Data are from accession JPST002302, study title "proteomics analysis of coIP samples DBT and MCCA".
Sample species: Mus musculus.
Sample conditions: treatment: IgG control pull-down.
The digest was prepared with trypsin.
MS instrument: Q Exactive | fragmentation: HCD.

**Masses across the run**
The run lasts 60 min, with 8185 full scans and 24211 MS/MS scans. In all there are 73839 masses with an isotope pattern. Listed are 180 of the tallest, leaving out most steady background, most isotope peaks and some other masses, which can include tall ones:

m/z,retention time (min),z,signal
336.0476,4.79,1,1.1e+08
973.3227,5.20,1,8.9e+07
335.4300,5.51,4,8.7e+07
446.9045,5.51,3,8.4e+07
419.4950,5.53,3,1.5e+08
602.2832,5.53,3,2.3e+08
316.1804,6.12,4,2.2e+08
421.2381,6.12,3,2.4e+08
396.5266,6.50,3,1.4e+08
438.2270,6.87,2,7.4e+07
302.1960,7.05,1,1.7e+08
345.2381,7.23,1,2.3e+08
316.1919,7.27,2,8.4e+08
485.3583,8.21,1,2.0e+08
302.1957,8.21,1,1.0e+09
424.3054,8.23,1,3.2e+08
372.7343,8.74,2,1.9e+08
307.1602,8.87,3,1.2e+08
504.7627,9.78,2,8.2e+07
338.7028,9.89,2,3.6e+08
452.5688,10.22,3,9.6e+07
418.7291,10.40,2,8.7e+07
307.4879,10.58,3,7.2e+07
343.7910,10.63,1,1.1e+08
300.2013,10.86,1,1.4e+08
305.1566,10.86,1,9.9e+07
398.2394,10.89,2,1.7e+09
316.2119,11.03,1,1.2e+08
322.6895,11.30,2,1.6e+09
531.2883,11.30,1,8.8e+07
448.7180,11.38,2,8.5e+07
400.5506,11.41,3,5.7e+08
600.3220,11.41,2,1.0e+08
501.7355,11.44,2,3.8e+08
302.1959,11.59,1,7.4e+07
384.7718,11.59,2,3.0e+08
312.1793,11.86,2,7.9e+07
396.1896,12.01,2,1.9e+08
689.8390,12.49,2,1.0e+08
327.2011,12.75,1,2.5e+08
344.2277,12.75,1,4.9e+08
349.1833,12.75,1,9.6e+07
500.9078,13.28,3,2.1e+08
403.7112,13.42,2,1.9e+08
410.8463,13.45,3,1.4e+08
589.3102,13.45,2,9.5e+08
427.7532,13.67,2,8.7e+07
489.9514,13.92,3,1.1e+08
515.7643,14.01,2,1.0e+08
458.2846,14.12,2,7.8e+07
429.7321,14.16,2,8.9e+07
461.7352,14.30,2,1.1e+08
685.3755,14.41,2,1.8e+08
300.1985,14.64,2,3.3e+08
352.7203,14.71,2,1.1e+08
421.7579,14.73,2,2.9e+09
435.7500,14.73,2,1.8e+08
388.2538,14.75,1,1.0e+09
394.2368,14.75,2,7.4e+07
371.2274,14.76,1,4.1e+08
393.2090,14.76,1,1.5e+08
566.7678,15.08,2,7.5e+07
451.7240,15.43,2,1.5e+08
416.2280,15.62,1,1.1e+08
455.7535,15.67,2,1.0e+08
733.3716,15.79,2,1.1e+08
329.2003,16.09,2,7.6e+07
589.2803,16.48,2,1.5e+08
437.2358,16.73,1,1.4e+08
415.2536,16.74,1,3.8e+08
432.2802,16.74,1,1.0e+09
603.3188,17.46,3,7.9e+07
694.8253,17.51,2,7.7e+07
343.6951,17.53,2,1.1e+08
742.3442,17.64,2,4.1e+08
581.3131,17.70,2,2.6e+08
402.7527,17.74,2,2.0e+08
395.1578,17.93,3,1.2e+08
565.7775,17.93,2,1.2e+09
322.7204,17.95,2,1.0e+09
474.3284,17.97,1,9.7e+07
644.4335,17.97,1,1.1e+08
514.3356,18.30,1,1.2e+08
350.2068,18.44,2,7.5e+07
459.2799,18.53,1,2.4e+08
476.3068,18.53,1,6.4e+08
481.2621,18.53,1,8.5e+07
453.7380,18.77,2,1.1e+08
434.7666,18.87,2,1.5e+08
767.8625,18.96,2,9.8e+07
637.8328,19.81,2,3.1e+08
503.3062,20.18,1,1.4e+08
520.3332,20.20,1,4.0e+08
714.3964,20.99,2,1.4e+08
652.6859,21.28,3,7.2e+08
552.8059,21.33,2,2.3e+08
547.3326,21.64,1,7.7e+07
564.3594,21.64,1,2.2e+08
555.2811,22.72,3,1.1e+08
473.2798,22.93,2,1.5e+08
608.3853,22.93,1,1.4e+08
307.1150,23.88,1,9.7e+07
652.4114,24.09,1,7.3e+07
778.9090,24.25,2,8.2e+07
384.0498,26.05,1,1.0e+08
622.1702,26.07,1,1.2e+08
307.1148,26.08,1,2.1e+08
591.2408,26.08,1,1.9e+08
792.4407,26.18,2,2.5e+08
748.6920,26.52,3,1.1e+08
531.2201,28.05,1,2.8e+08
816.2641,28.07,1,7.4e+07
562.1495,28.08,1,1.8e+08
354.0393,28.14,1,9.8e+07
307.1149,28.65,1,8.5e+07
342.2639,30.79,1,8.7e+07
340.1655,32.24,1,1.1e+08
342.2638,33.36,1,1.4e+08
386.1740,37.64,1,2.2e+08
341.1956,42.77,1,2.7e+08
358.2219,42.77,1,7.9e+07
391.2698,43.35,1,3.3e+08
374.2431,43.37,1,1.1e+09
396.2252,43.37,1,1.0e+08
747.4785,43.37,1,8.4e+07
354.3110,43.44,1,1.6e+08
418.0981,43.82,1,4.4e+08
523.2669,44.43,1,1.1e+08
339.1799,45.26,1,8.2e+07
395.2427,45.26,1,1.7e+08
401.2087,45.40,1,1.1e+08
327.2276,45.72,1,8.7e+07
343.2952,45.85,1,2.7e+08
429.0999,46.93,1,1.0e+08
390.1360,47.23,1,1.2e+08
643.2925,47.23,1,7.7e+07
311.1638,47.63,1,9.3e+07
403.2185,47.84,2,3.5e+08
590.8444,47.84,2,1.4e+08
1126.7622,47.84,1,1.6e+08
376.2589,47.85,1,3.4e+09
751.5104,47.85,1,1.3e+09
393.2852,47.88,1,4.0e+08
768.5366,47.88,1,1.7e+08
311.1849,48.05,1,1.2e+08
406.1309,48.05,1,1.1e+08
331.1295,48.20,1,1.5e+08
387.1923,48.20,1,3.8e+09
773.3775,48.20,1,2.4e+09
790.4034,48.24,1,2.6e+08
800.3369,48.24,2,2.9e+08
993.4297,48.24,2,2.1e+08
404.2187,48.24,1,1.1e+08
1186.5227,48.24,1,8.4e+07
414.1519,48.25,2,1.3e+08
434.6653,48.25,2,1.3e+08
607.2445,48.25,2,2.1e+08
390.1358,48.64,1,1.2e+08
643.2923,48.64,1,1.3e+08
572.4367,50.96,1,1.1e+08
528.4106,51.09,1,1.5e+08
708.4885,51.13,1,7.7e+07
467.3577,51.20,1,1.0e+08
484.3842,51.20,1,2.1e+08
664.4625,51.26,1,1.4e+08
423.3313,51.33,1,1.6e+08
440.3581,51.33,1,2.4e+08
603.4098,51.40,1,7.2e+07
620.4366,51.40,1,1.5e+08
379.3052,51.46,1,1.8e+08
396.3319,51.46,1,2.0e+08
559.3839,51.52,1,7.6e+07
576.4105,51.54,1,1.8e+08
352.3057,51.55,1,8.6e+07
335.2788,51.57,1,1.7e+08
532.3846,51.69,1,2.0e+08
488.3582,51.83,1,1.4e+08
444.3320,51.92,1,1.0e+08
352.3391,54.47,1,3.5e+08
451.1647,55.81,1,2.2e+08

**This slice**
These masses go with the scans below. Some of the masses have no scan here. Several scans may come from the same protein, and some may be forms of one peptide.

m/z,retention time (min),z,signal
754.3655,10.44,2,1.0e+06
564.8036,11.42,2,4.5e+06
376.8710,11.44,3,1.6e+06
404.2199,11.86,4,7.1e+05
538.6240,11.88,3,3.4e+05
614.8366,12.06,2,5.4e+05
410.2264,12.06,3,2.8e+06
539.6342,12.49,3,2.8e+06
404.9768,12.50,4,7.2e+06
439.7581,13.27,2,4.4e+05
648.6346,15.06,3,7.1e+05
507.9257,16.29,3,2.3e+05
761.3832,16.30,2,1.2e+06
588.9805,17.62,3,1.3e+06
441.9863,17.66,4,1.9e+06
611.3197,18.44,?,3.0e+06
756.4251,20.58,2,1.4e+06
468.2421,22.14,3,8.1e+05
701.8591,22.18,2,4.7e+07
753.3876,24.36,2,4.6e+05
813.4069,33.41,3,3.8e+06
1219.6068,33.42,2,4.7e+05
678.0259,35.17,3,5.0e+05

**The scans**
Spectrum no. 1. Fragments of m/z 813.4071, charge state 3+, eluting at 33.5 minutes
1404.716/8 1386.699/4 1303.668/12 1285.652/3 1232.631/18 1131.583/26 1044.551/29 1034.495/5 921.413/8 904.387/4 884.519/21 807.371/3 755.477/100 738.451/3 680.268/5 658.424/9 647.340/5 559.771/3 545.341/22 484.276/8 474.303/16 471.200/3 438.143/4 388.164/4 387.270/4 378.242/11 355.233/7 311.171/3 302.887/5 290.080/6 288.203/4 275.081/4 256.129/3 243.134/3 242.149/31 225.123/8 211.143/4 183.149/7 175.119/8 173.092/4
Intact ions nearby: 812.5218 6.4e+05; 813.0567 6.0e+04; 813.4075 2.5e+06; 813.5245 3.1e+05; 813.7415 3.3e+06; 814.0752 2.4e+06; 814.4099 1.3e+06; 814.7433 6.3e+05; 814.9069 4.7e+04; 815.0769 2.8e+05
Peptide: LQLEYC[Carbamidomethyl]NLTATSC[Carbamidomethyl]EPLASVLR
How sure: confident, 99%
Other candidates: none found
Protein: Ribonuclease inhibitor (Rnh1, Q91VI7)
Identified fragments: 175.119 [y1 +R] | 288.203 [y2 +L] | 387.270 [y3 +V] | 474.303 [y4 +S] | 545.341 [y5 +A] | 658.424 [y6 +L] | 755.477 [y7 +P] | 378.242 [y7(2+)] | 884.519 [y8 +E] | 1044.551 [y9 +C[Carbamidomethyl]] | 1131.583 [y10 +S] | 1232.631 [y11 +T] | 1303.668 [y12 +A] | 1404.716 [y13 +T] | 242.149 [b2 +LQ] | 355.233 [b3 +L] | 484.276 [b4 +E] | 647.340 [b5 +Y] | 807.371 [b6 +C[Carbamidomethyl]] | 921.413 [b7 +N] | 1034.495 [b8 +L] | 738.451 [y7-NH3] | 1285.652 [y12-H2O] | 1386.699 [y13-H2O] | 225.123 [b2-NH3] | 904.387 [b7-NH3] | 173.092 [internal TA] | 183.149 [internal PL-CO] | 211.143 [internal PL] | 243.134 [internal LE] | 275.081 [internal C[Carbamidomethyl]N] | 290.080 [internal C[Carbamidomethyl]E] | 388.164 [internal C[Carbamidomethyl]NL] | 438.143 [internal YC[Carbamidomethyl]N]

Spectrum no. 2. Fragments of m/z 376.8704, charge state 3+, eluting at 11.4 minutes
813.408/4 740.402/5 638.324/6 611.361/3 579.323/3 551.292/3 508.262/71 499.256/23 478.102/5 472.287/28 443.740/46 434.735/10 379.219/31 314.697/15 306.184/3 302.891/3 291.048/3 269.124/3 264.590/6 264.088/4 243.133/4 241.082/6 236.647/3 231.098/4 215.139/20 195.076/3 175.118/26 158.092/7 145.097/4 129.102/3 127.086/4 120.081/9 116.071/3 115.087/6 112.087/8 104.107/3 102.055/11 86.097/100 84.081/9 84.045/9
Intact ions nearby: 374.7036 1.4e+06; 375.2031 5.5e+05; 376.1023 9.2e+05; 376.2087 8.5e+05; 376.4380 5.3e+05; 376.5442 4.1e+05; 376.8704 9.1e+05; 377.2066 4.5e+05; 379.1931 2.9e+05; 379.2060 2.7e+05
Peptide: LEEERPSLR
How sure: confident, 99%
Other candidates: none found
Protein: Ribonuclease inhibitor (Rnh1, Q91VI7)
Identified fragments: 175.118 [y1 +R] | 472.287 [y4 +PSL] | 236.647 [y4(2+)] | 314.697 [y5(2+) +R] | 379.219 [y6(2+) +E] | 443.740 [y7(2+) +E] | 508.262 [y8(2+) +E] | 243.133 [b2 +LE] | 158.092 [y1-NH3] | 611.361 [y5-NH3] | 306.184 [y5-NH3(2+)] | 740.402 [y6-NH3] | 434.735 [y7-H2O(2+)] | 499.256 [y8-H2O(2+)] | 215.139 [a2] | 84.045 [E-H2O immonium] | 86.097 [L/I immonium] | 102.055 [E immonium] | 112.087 [R-NH3 immonium]

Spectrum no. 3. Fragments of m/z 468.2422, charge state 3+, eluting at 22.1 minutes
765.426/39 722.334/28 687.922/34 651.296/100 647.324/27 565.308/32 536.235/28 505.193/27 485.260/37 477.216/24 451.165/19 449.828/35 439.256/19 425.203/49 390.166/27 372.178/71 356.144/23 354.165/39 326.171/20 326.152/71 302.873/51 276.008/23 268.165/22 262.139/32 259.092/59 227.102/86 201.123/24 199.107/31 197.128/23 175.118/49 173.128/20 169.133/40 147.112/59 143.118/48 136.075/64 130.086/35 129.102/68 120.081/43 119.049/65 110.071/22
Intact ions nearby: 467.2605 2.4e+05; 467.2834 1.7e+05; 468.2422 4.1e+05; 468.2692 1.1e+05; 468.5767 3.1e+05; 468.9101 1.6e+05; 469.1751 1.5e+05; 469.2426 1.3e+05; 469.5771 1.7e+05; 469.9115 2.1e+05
Peptide: EEIIPVAPEYDK
How sure: confident, 99%
Other candidates: none found
Protein: Medium-chain specific acyl-CoA dehydrogenase, mitochondrial (Acadm, P45952)
Identified fragments: 147.112 [y1 +K] | 262.139 [y2 +D] | 425.203 [y3 +Y] | 651.296 [y5 +PE] | 326.152 [y5(2+)] | 722.334 [y6 +A] | 259.092 [b2 +EE] | 372.178 [b3 +I] | 485.260 [b4 +I] | 129.102 [y1-H2O] | 130.086 [y1-NH3] | 536.235 [y4-H2O] | 354.165 [b3-H2O] | 169.133 [internal PV-CO] | 197.128 [internal PV] | 199.107 [internal PE-CO] | 227.102 [internal PE] | 268.165 [internal PVA] | 390.166 [internal PEY] | 505.193 [internal PEYD] | 136.075 [Y immonium]

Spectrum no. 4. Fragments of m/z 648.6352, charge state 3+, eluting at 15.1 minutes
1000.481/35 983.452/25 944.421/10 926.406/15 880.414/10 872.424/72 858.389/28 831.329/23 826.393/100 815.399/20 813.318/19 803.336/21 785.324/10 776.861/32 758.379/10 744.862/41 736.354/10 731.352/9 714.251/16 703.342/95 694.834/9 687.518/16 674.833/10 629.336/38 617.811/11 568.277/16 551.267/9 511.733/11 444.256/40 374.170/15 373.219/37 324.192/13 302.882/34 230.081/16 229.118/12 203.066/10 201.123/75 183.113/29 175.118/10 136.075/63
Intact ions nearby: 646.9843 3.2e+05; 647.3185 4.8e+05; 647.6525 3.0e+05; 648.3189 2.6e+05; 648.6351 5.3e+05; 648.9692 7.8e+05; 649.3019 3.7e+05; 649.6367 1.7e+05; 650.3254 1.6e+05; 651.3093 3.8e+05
Peptide: no confident match

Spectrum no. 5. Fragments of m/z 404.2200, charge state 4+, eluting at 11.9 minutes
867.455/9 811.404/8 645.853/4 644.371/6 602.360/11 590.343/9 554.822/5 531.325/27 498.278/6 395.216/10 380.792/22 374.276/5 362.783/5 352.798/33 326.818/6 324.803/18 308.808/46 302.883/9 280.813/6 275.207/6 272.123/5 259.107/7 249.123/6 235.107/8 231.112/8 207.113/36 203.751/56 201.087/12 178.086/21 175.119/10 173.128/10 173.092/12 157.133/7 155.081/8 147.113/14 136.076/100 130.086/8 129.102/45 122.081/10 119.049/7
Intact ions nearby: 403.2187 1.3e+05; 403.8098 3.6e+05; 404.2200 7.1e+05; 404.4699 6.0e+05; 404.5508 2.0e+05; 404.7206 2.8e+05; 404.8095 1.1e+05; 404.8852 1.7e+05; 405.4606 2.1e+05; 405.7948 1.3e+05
Peptide: AYAEALKENSYVKK
How sure: confident, 99%
Other candidates: none found
Protein: Tropomodulin-1 (Tmod1, P49813)
Identified fragments: 147.113 [y1 +K] | 275.207 [y2 +K] | 374.276 [y3 +V] | 867.455 [y7] | 498.278 [y8(2+) +K] | 554.822 [y9(2+) +L] | 590.343 [y10(2+) +A] | 235.107 [b2 +AY] | 129.102 [y1-H2O] | 130.086 [y1-NH3] | 645.853 [y11-H2O(2+)] | 207.113 [a2] | 272.123 [internal AEA] | 136.076 [Y immonium]

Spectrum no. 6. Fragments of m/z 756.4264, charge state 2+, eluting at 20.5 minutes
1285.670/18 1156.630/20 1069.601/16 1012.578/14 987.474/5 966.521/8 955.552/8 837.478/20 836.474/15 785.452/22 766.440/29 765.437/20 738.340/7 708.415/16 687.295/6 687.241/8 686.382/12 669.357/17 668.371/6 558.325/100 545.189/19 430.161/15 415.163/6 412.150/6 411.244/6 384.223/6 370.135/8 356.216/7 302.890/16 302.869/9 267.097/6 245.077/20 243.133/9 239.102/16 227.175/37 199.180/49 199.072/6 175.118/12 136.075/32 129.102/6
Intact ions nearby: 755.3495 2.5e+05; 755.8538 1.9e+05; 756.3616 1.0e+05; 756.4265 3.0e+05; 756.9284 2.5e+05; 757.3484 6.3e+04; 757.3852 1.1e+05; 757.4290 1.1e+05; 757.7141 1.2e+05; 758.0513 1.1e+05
Peptide: LLESGGGLVQPGGSLK
How sure: confident, 99%
Other candidates: none found
Protein: Igh protein (Igh, Q4V9Z4)
Identified fragments: 558.325 [y6] | 686.382 [y7 +Q] | 785.452 [y8 +V] | 955.552 [y10 +GL] | 1012.578 [y11 +G] | 1069.601 [y12 +G] | 1156.630 [y13 +S] | 1285.670 [y14 +E] | 227.175 [b2 +LL] | 356.216 [b3 +E] | 129.102 [y1-H2O] | 668.371 [y7-H2O] | 669.357 [y7-NH3] | 384.223 [y8-H2O(2+)] | 199.180 [a2] | 243.133 [internal LE]

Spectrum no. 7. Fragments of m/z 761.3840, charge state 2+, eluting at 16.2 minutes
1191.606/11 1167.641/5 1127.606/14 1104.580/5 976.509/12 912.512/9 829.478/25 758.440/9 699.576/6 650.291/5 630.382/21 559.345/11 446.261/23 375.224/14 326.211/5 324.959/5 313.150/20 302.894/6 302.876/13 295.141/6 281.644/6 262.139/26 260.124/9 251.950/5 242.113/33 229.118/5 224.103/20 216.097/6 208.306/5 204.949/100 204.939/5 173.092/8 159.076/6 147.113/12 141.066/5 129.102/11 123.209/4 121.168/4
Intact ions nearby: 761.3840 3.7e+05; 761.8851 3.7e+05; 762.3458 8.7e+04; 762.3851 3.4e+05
Peptide: GTTASQM[Oxidation]AQALALDK
How sure: confident, 99%
Other candidates: none found
Protein: Serpin B6 (Serpinb6, Q60854)
Identified fragments: 147.113 [y1 +K] | 262.139 [y2 +D] | 375.224 [y3 +L] | 446.261 [y4 +A] | 559.345 [y5 +L] | 630.382 [y6 +A] | 758.440 [y7 +Q] | 829.478 [y8 +A] | 976.509 [y9 +M[Oxidation]] | 1104.580 [y10 +Q] | 1191.606 [y11 +S] | 159.076 [b2 +GT] | 260.124 [b3 +T] | 129.102 [y1-H2O] | 912.512 [y9-CH4SO] | 1127.606 [y11-CH4SO] | 141.066 [b2-H2O] | 242.113 [b3-H2O] | 313.150 [b4-H2O] | 173.092 [internal TA] | 216.097 [internal SQ] | 229.118 [internal LD]

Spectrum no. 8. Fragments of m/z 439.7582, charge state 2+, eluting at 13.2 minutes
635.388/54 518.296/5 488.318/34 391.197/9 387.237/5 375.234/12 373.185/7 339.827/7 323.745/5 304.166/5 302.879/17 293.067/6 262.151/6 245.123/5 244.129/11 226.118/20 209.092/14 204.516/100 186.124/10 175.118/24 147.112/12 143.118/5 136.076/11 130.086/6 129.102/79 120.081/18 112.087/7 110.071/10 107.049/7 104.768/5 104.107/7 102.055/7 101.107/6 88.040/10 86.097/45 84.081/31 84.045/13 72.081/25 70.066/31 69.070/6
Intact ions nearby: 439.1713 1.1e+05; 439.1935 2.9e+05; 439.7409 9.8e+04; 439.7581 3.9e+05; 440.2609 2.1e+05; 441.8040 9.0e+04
Peptide: DKFIISR
How sure: fairly confident, 95%
Other candidates: none found
Protein: Igh protein (Igh, Q4V9Z4) (or a close relative)
Identified fragments: 175.118 [y1 +R] | 262.151 [y2 +S] | 375.234 [y3 +I] | 488.318 [y4 +I] | 635.388 [y5 +F] | 244.129 [b2 +DK] | 391.197 [b3 +F] | 245.123 [y2-NH3] | 226.118 [b2-H2O] | 373.185 [b3-H2O] | 88.040 [a1] | 84.081 [K-NH3 immonium] | 86.097 [L/I immonium] | 101.107 [K immonium] | 112.087 [R-NH3 immonium] | 120.081 [F immonium]

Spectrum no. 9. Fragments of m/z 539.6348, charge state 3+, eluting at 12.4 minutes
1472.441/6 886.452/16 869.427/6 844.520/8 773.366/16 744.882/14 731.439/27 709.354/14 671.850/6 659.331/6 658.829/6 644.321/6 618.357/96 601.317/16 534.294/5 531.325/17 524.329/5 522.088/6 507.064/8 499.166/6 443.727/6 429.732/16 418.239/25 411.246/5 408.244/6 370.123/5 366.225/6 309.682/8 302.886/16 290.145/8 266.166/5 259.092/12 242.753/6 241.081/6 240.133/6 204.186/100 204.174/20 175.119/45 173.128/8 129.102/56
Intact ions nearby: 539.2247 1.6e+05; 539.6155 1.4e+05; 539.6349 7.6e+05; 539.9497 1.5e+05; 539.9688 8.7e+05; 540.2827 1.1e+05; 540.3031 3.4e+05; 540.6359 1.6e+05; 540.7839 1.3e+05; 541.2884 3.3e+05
Peptide: KKEEEELISLKDR
How sure: confident, 99%
Other candidates: none found
Protein: Troponin T, cardiac muscle (Tnnt2, P50752)
Identified fragments: 175.119 [y1 +R] | 290.145 [y2 +D] | 418.239 [y3 +K] | 531.325 [y4 +L] | 266.166 [y4(2+)] | 618.357 [y5 +S] | 309.682 [y5(2+)] | 731.439 [y6 +I] | 366.225 [y6(2+)] | 844.520 [y7 +L] | 129.102 [b2(2+) +KK] | 644.321 [b5 +EEE] | 773.366 [b6 +E] | 886.452 [b7 +L] | 443.727 [b7(2+)] | 671.850 [y11-H2O(2+)] | 869.427 [b7-NH3] | 241.081 [internal EE-H2O] | 259.092 [internal EE]

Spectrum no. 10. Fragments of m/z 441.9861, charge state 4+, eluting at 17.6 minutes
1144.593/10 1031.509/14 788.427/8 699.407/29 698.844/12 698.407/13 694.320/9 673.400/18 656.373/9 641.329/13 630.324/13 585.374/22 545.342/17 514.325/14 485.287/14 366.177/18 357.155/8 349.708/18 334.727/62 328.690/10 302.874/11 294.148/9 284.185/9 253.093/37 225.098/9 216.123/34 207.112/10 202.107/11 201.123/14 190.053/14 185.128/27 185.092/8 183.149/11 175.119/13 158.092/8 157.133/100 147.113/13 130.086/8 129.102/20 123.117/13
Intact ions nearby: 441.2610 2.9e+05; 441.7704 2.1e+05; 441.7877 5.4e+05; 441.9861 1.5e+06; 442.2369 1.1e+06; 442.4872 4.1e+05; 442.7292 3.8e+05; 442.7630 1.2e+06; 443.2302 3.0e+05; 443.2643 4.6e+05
Peptide: ALAIDHLNEDQLREK
How sure: confident, 99%
Other candidates: none found
Protein: Troponin T, cardiac muscle (Tnnt2, P50752)
Identified fragments: 147.113 [y1 +K] | 545.342 [y4 +LRE] | 673.400 [y5 +Q] | 788.427 [y6 +D] | 1031.509 [y8 +NE] | 1144.593 [y9 +L] | 641.329 [y10(2+) +H] | 698.844 [y11(2+) +D] | 185.128 [b2 +AL] | 129.102 [y1-H2O] | 130.086 [y1-NH3] | 656.373 [y5-NH3] | 328.690 [y5-NH3(2+)] | 157.133 [a2] | 366.177 [internal IDH]

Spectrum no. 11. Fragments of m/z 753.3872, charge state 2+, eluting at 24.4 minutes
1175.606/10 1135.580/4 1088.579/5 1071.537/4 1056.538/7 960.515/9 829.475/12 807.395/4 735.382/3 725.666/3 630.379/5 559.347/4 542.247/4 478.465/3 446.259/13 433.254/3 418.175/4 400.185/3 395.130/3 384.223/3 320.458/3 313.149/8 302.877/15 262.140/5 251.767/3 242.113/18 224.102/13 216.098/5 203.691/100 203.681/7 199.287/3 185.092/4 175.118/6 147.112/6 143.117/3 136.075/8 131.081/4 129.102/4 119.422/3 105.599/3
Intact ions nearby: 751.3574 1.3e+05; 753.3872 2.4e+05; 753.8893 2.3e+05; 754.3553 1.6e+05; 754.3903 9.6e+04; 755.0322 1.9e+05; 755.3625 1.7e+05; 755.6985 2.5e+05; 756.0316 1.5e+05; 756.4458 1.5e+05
Compared with scan 7, this peptide measures about 15.99 Da lighter. The peaks in common include scan 7's y1, y2, y4, y5, y6 and y8. Moved by the same mass: that scan's y9 to 960.515, y10 to 1088.579, y11 to 1175.606.
Peptide: GTTASQMAQALALDK
How sure: confident, 99%
Other candidates: none found
Protein: Serpin B6 (Serpinb6, Q60854)
Identified fragments: 147.112 [y1 +K] | 262.140 [y2 +D] | 446.259 [y4 +AL] | 559.347 [y5 +L] | 630.379 [y6 +A] | 829.475 [y8 +AQ] | 960.515 [y9 +M] | 1088.579 [y10 +Q] | 1175.606 [y11 +S] | 129.102 [y1-H2O] | 242.113 [b3-H2O] | 313.149 [b4-H2O] | 400.185 [b5-H2O] | 131.081 [a2] | 384.223 [internal AQAL] | 418.175 [internal ASQM]

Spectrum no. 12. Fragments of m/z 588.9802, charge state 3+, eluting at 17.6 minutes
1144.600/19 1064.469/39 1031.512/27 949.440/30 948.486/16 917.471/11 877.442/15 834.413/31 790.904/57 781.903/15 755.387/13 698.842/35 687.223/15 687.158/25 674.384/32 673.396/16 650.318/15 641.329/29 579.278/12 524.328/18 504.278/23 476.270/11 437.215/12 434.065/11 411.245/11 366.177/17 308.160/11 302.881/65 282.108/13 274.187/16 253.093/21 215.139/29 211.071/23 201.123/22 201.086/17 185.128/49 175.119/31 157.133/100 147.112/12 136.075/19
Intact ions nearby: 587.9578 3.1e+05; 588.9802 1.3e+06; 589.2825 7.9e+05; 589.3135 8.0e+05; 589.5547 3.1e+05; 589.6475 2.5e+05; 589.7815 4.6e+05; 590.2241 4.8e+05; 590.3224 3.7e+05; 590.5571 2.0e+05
Same neutral mass as scan 10, at another charge and at about the same time. Recurring here: scan 10's b2, y1, y5, y8, y9, y10(2+) and y11(2+).
Peptide: ALAIDHLNEDQLREK
How sure: confident, 99%
Other candidates: none found
Protein: Troponin T, cardiac muscle (Tnnt2, P50752)
Identified fragments: 147.112 [y1 +K] | 673.396 [y5] | 917.471 [y7 +ED] | 1031.512 [y8 +N] | 1144.600 [y9 +L] | 641.329 [y10(2+) +H] | 698.842 [y11(2+) +D] | 755.387 [y12(2+) +I] | 790.904 [y13(2+) +A] | 185.128 [b2 +AL] | 781.903 [y13-H2O(2+)] | 157.133 [a2] | 366.177 [internal IDH] | 437.215 [internal AIDH]

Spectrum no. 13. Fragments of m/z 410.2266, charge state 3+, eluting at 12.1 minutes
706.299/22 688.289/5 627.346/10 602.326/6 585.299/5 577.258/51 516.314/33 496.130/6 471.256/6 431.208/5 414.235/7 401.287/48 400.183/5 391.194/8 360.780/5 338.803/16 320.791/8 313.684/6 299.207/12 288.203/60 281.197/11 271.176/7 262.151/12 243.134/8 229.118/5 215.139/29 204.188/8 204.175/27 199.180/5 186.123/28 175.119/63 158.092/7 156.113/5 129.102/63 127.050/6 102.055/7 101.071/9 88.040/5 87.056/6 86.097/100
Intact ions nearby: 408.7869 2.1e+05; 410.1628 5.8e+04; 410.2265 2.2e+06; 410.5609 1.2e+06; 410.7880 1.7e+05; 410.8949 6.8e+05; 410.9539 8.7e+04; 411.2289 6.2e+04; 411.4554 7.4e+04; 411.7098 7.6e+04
Peptide: GKLDGNQDLIR
How sure: confident, 99%
Other candidates: none found
Protein: Isocitrate dehydrogenase [NADP], mitochondrial (Idh2, P54071)
Identified fragments: 175.119 [y1 +R] | 288.203 [y2 +I] | 401.287 [y3 +L] | 516.314 [y4 +D] | 186.123 [b2 +GK] | 299.207 [b3 +L] | 414.235 [b4 +D] | 471.256 [b5 +G] | 585.299 [b6 +N] | 158.092 [y1-NH3] | 271.176 [y2-NH3] | 627.346 [y5-NH3] | 313.684 [y5-H2O(2+)] | 281.197 [b3-H2O] | 229.118 [internal LD] | 400.183 [internal LDGN] | 86.097 [L/I immonium] | 87.056 [N immonium] | 88.040 [D immonium] | 101.071 [Q immonium]

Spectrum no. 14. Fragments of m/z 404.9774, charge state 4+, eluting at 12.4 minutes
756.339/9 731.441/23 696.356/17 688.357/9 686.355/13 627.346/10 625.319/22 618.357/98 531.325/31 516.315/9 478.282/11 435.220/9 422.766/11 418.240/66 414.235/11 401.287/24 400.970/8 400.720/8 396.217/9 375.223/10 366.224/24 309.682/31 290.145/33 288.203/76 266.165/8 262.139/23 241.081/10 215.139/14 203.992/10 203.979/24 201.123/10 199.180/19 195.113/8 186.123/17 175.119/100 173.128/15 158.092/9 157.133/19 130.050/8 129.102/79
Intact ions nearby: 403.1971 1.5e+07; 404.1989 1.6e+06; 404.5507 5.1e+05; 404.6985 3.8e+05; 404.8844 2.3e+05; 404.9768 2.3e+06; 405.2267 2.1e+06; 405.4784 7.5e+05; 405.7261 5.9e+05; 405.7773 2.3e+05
The same neutral mass as scan 9, at another charge and at about the same time. Recurring here: scan 9's y2, y3, y4, y4(2+), y5, y5(2+), y6 and y6(2+).
Peptide: KKEEEELISLKDR
How sure: confident, 99%
Other candidates: none found
Protein: Troponin T, cardiac muscle (Tnnt2, P50752)
Identified fragments: 175.119 [y1 +R] | 290.145 [y2 +D] | 418.240 [y3 +K] | 531.325 [y4 +L] | 266.165 [y4(2+)] | 618.357 [y5 +S] | 309.682 [y5(2+)] | 731.441 [y6 +I] | 366.224 [y6(2+)] | 422.766 [y7(2+) +L] | 129.102 [b2(2+) +KK] | 158.092 [y1-NH3] | 478.282 [y8-H2O(2+)] | 756.339 [b6-NH3] | 435.220 [b7-NH3(2+)] | 400.720 [parent-NH3(4+)] | 173.128 [internal IS-CO] | 201.123 [internal IS] | 400.970 [parent-NH3(4+) 13C]

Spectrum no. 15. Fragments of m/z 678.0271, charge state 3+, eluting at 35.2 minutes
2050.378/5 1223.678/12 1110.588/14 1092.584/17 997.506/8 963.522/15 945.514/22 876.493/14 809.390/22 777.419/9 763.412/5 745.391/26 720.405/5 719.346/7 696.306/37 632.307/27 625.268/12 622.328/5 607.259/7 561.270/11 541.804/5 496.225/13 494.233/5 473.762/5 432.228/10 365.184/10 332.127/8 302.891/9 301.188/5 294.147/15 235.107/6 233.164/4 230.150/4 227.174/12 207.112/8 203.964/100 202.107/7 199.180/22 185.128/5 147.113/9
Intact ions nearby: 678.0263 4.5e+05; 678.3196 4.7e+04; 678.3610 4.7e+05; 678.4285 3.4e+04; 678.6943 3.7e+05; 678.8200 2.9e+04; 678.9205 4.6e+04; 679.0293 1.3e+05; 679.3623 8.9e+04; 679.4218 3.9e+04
Peptide: LLVEHQGVSFLLAEMAM[Oxidation]K
How sure: confident, 99%
Other candidates: none found
Protein: Medium-chain specific acyl-CoA dehydrogenase, mitochondrial (Acadm, P45952)
Identified fragments: 147.113 [y1 +K] | 294.147 [y2 +M[Oxidation]] | 365.184 [y3 +A] | 496.225 [y4 +M] | 625.268 [y5 +E] | 696.306 [y6 +A] | 809.390 [y7 +L] | 227.174 [b2 +LL] | 720.405 [b6] | 777.419 [b7 +G] | 876.493 [b8 +V] | 963.522 [b9 +S] | 1110.588 [b10 +F] | 1223.678 [b11 +L] | 230.150 [y2-CH4SO] | 301.188 [y3-CH4SO] | 432.228 [y4-CH4SO] | 561.270 [y5-CH4SO] | 607.259 [y5-H2O] | 632.307 [y6-CH4SO] | 745.391 [y7-CH4SO] | 945.514 [b9-H2O] | 1092.584 [b10-H2O] | 199.180 [a2] | 185.128 [internal LA] | 207.112 [internal SF-CO] | 235.107 [internal SF] | 332.127 [internal AEM] | 494.233 [internal VEHQ]

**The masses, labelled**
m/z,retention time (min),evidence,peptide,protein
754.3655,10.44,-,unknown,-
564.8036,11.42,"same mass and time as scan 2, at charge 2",LEEERPSLR,Rnh1
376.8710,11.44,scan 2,LEEERPSLR,Rnh1
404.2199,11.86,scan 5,AYAEALKENSYVKK,Tmod1
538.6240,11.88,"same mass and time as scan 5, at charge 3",AYAEALKENSYVKK,Tmod1
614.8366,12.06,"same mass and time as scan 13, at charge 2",GKLDGNQDLIR,Idh2
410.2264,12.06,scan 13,GKLDGNQDLIR,Idh2
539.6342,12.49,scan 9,KKEEEELISLKDR,Tnnt2
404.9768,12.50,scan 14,KKEEEELISLKDR,Tnnt2
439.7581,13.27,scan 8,DKFIISR,Igh (or a close relative)
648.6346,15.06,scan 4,unknown,-
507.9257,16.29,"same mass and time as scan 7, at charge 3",GTTASQM[Oxidation]AQALALDK,Serpinb6
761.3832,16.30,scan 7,GTTASQM[Oxidation]AQALALDK,Serpinb6
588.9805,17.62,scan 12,ALAIDHLNEDQLREK,Tnnt2
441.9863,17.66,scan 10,ALAIDHLNEDQLREK,Tnnt2
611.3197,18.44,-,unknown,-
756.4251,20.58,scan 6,LLESGGGLVQPGGSLK,Igh
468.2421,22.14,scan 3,EEIIPVAPEYDK,Acadm
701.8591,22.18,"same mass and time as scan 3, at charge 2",EEIIPVAPEYDK,Acadm
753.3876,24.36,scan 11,GTTASQMAQALALDK,Serpinb6
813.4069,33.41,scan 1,LQLEYC[Carbamidomethyl]NLTATSC[Carbamidomethyl]EPLASVLR,Rnh1
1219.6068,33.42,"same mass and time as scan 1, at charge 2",LQLEYC[Carbamidomethyl]NLTATSC[Carbamidomethyl]EPLASVLR,Rnh1
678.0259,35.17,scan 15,LLVEHQGVSFLLAEMAM[Oxidation]K,Acadm

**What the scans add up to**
- Scans 1 and 2: 2 peptides of Ribonuclease inhibitor (Rnh1, Q91VI7). These scans cover residues 142-162 and 445-453 of its 456 residues.
- Scans 3 and 15: 2 peptides of Medium-chain specific acyl-CoA dehydrogenase, mitochondrial (Acadm, P45952). These scans cover residues 58-69 and 312-329 of its 421 residues.
- Scans 6 and 8: 2 peptides of Igh protein (Igh, Q4V9Z4). These scans cover residues 22-37 and 84-90 of its 476 residues. 1 of the peptides could also come from a close relative.
- Scans 9, 10, 12 and 14: 2 peptides of Troponin T, cardiac muscle (Tnnt2, P50752). These scans cover residues 127-139 and 231-245 of its 301 residues.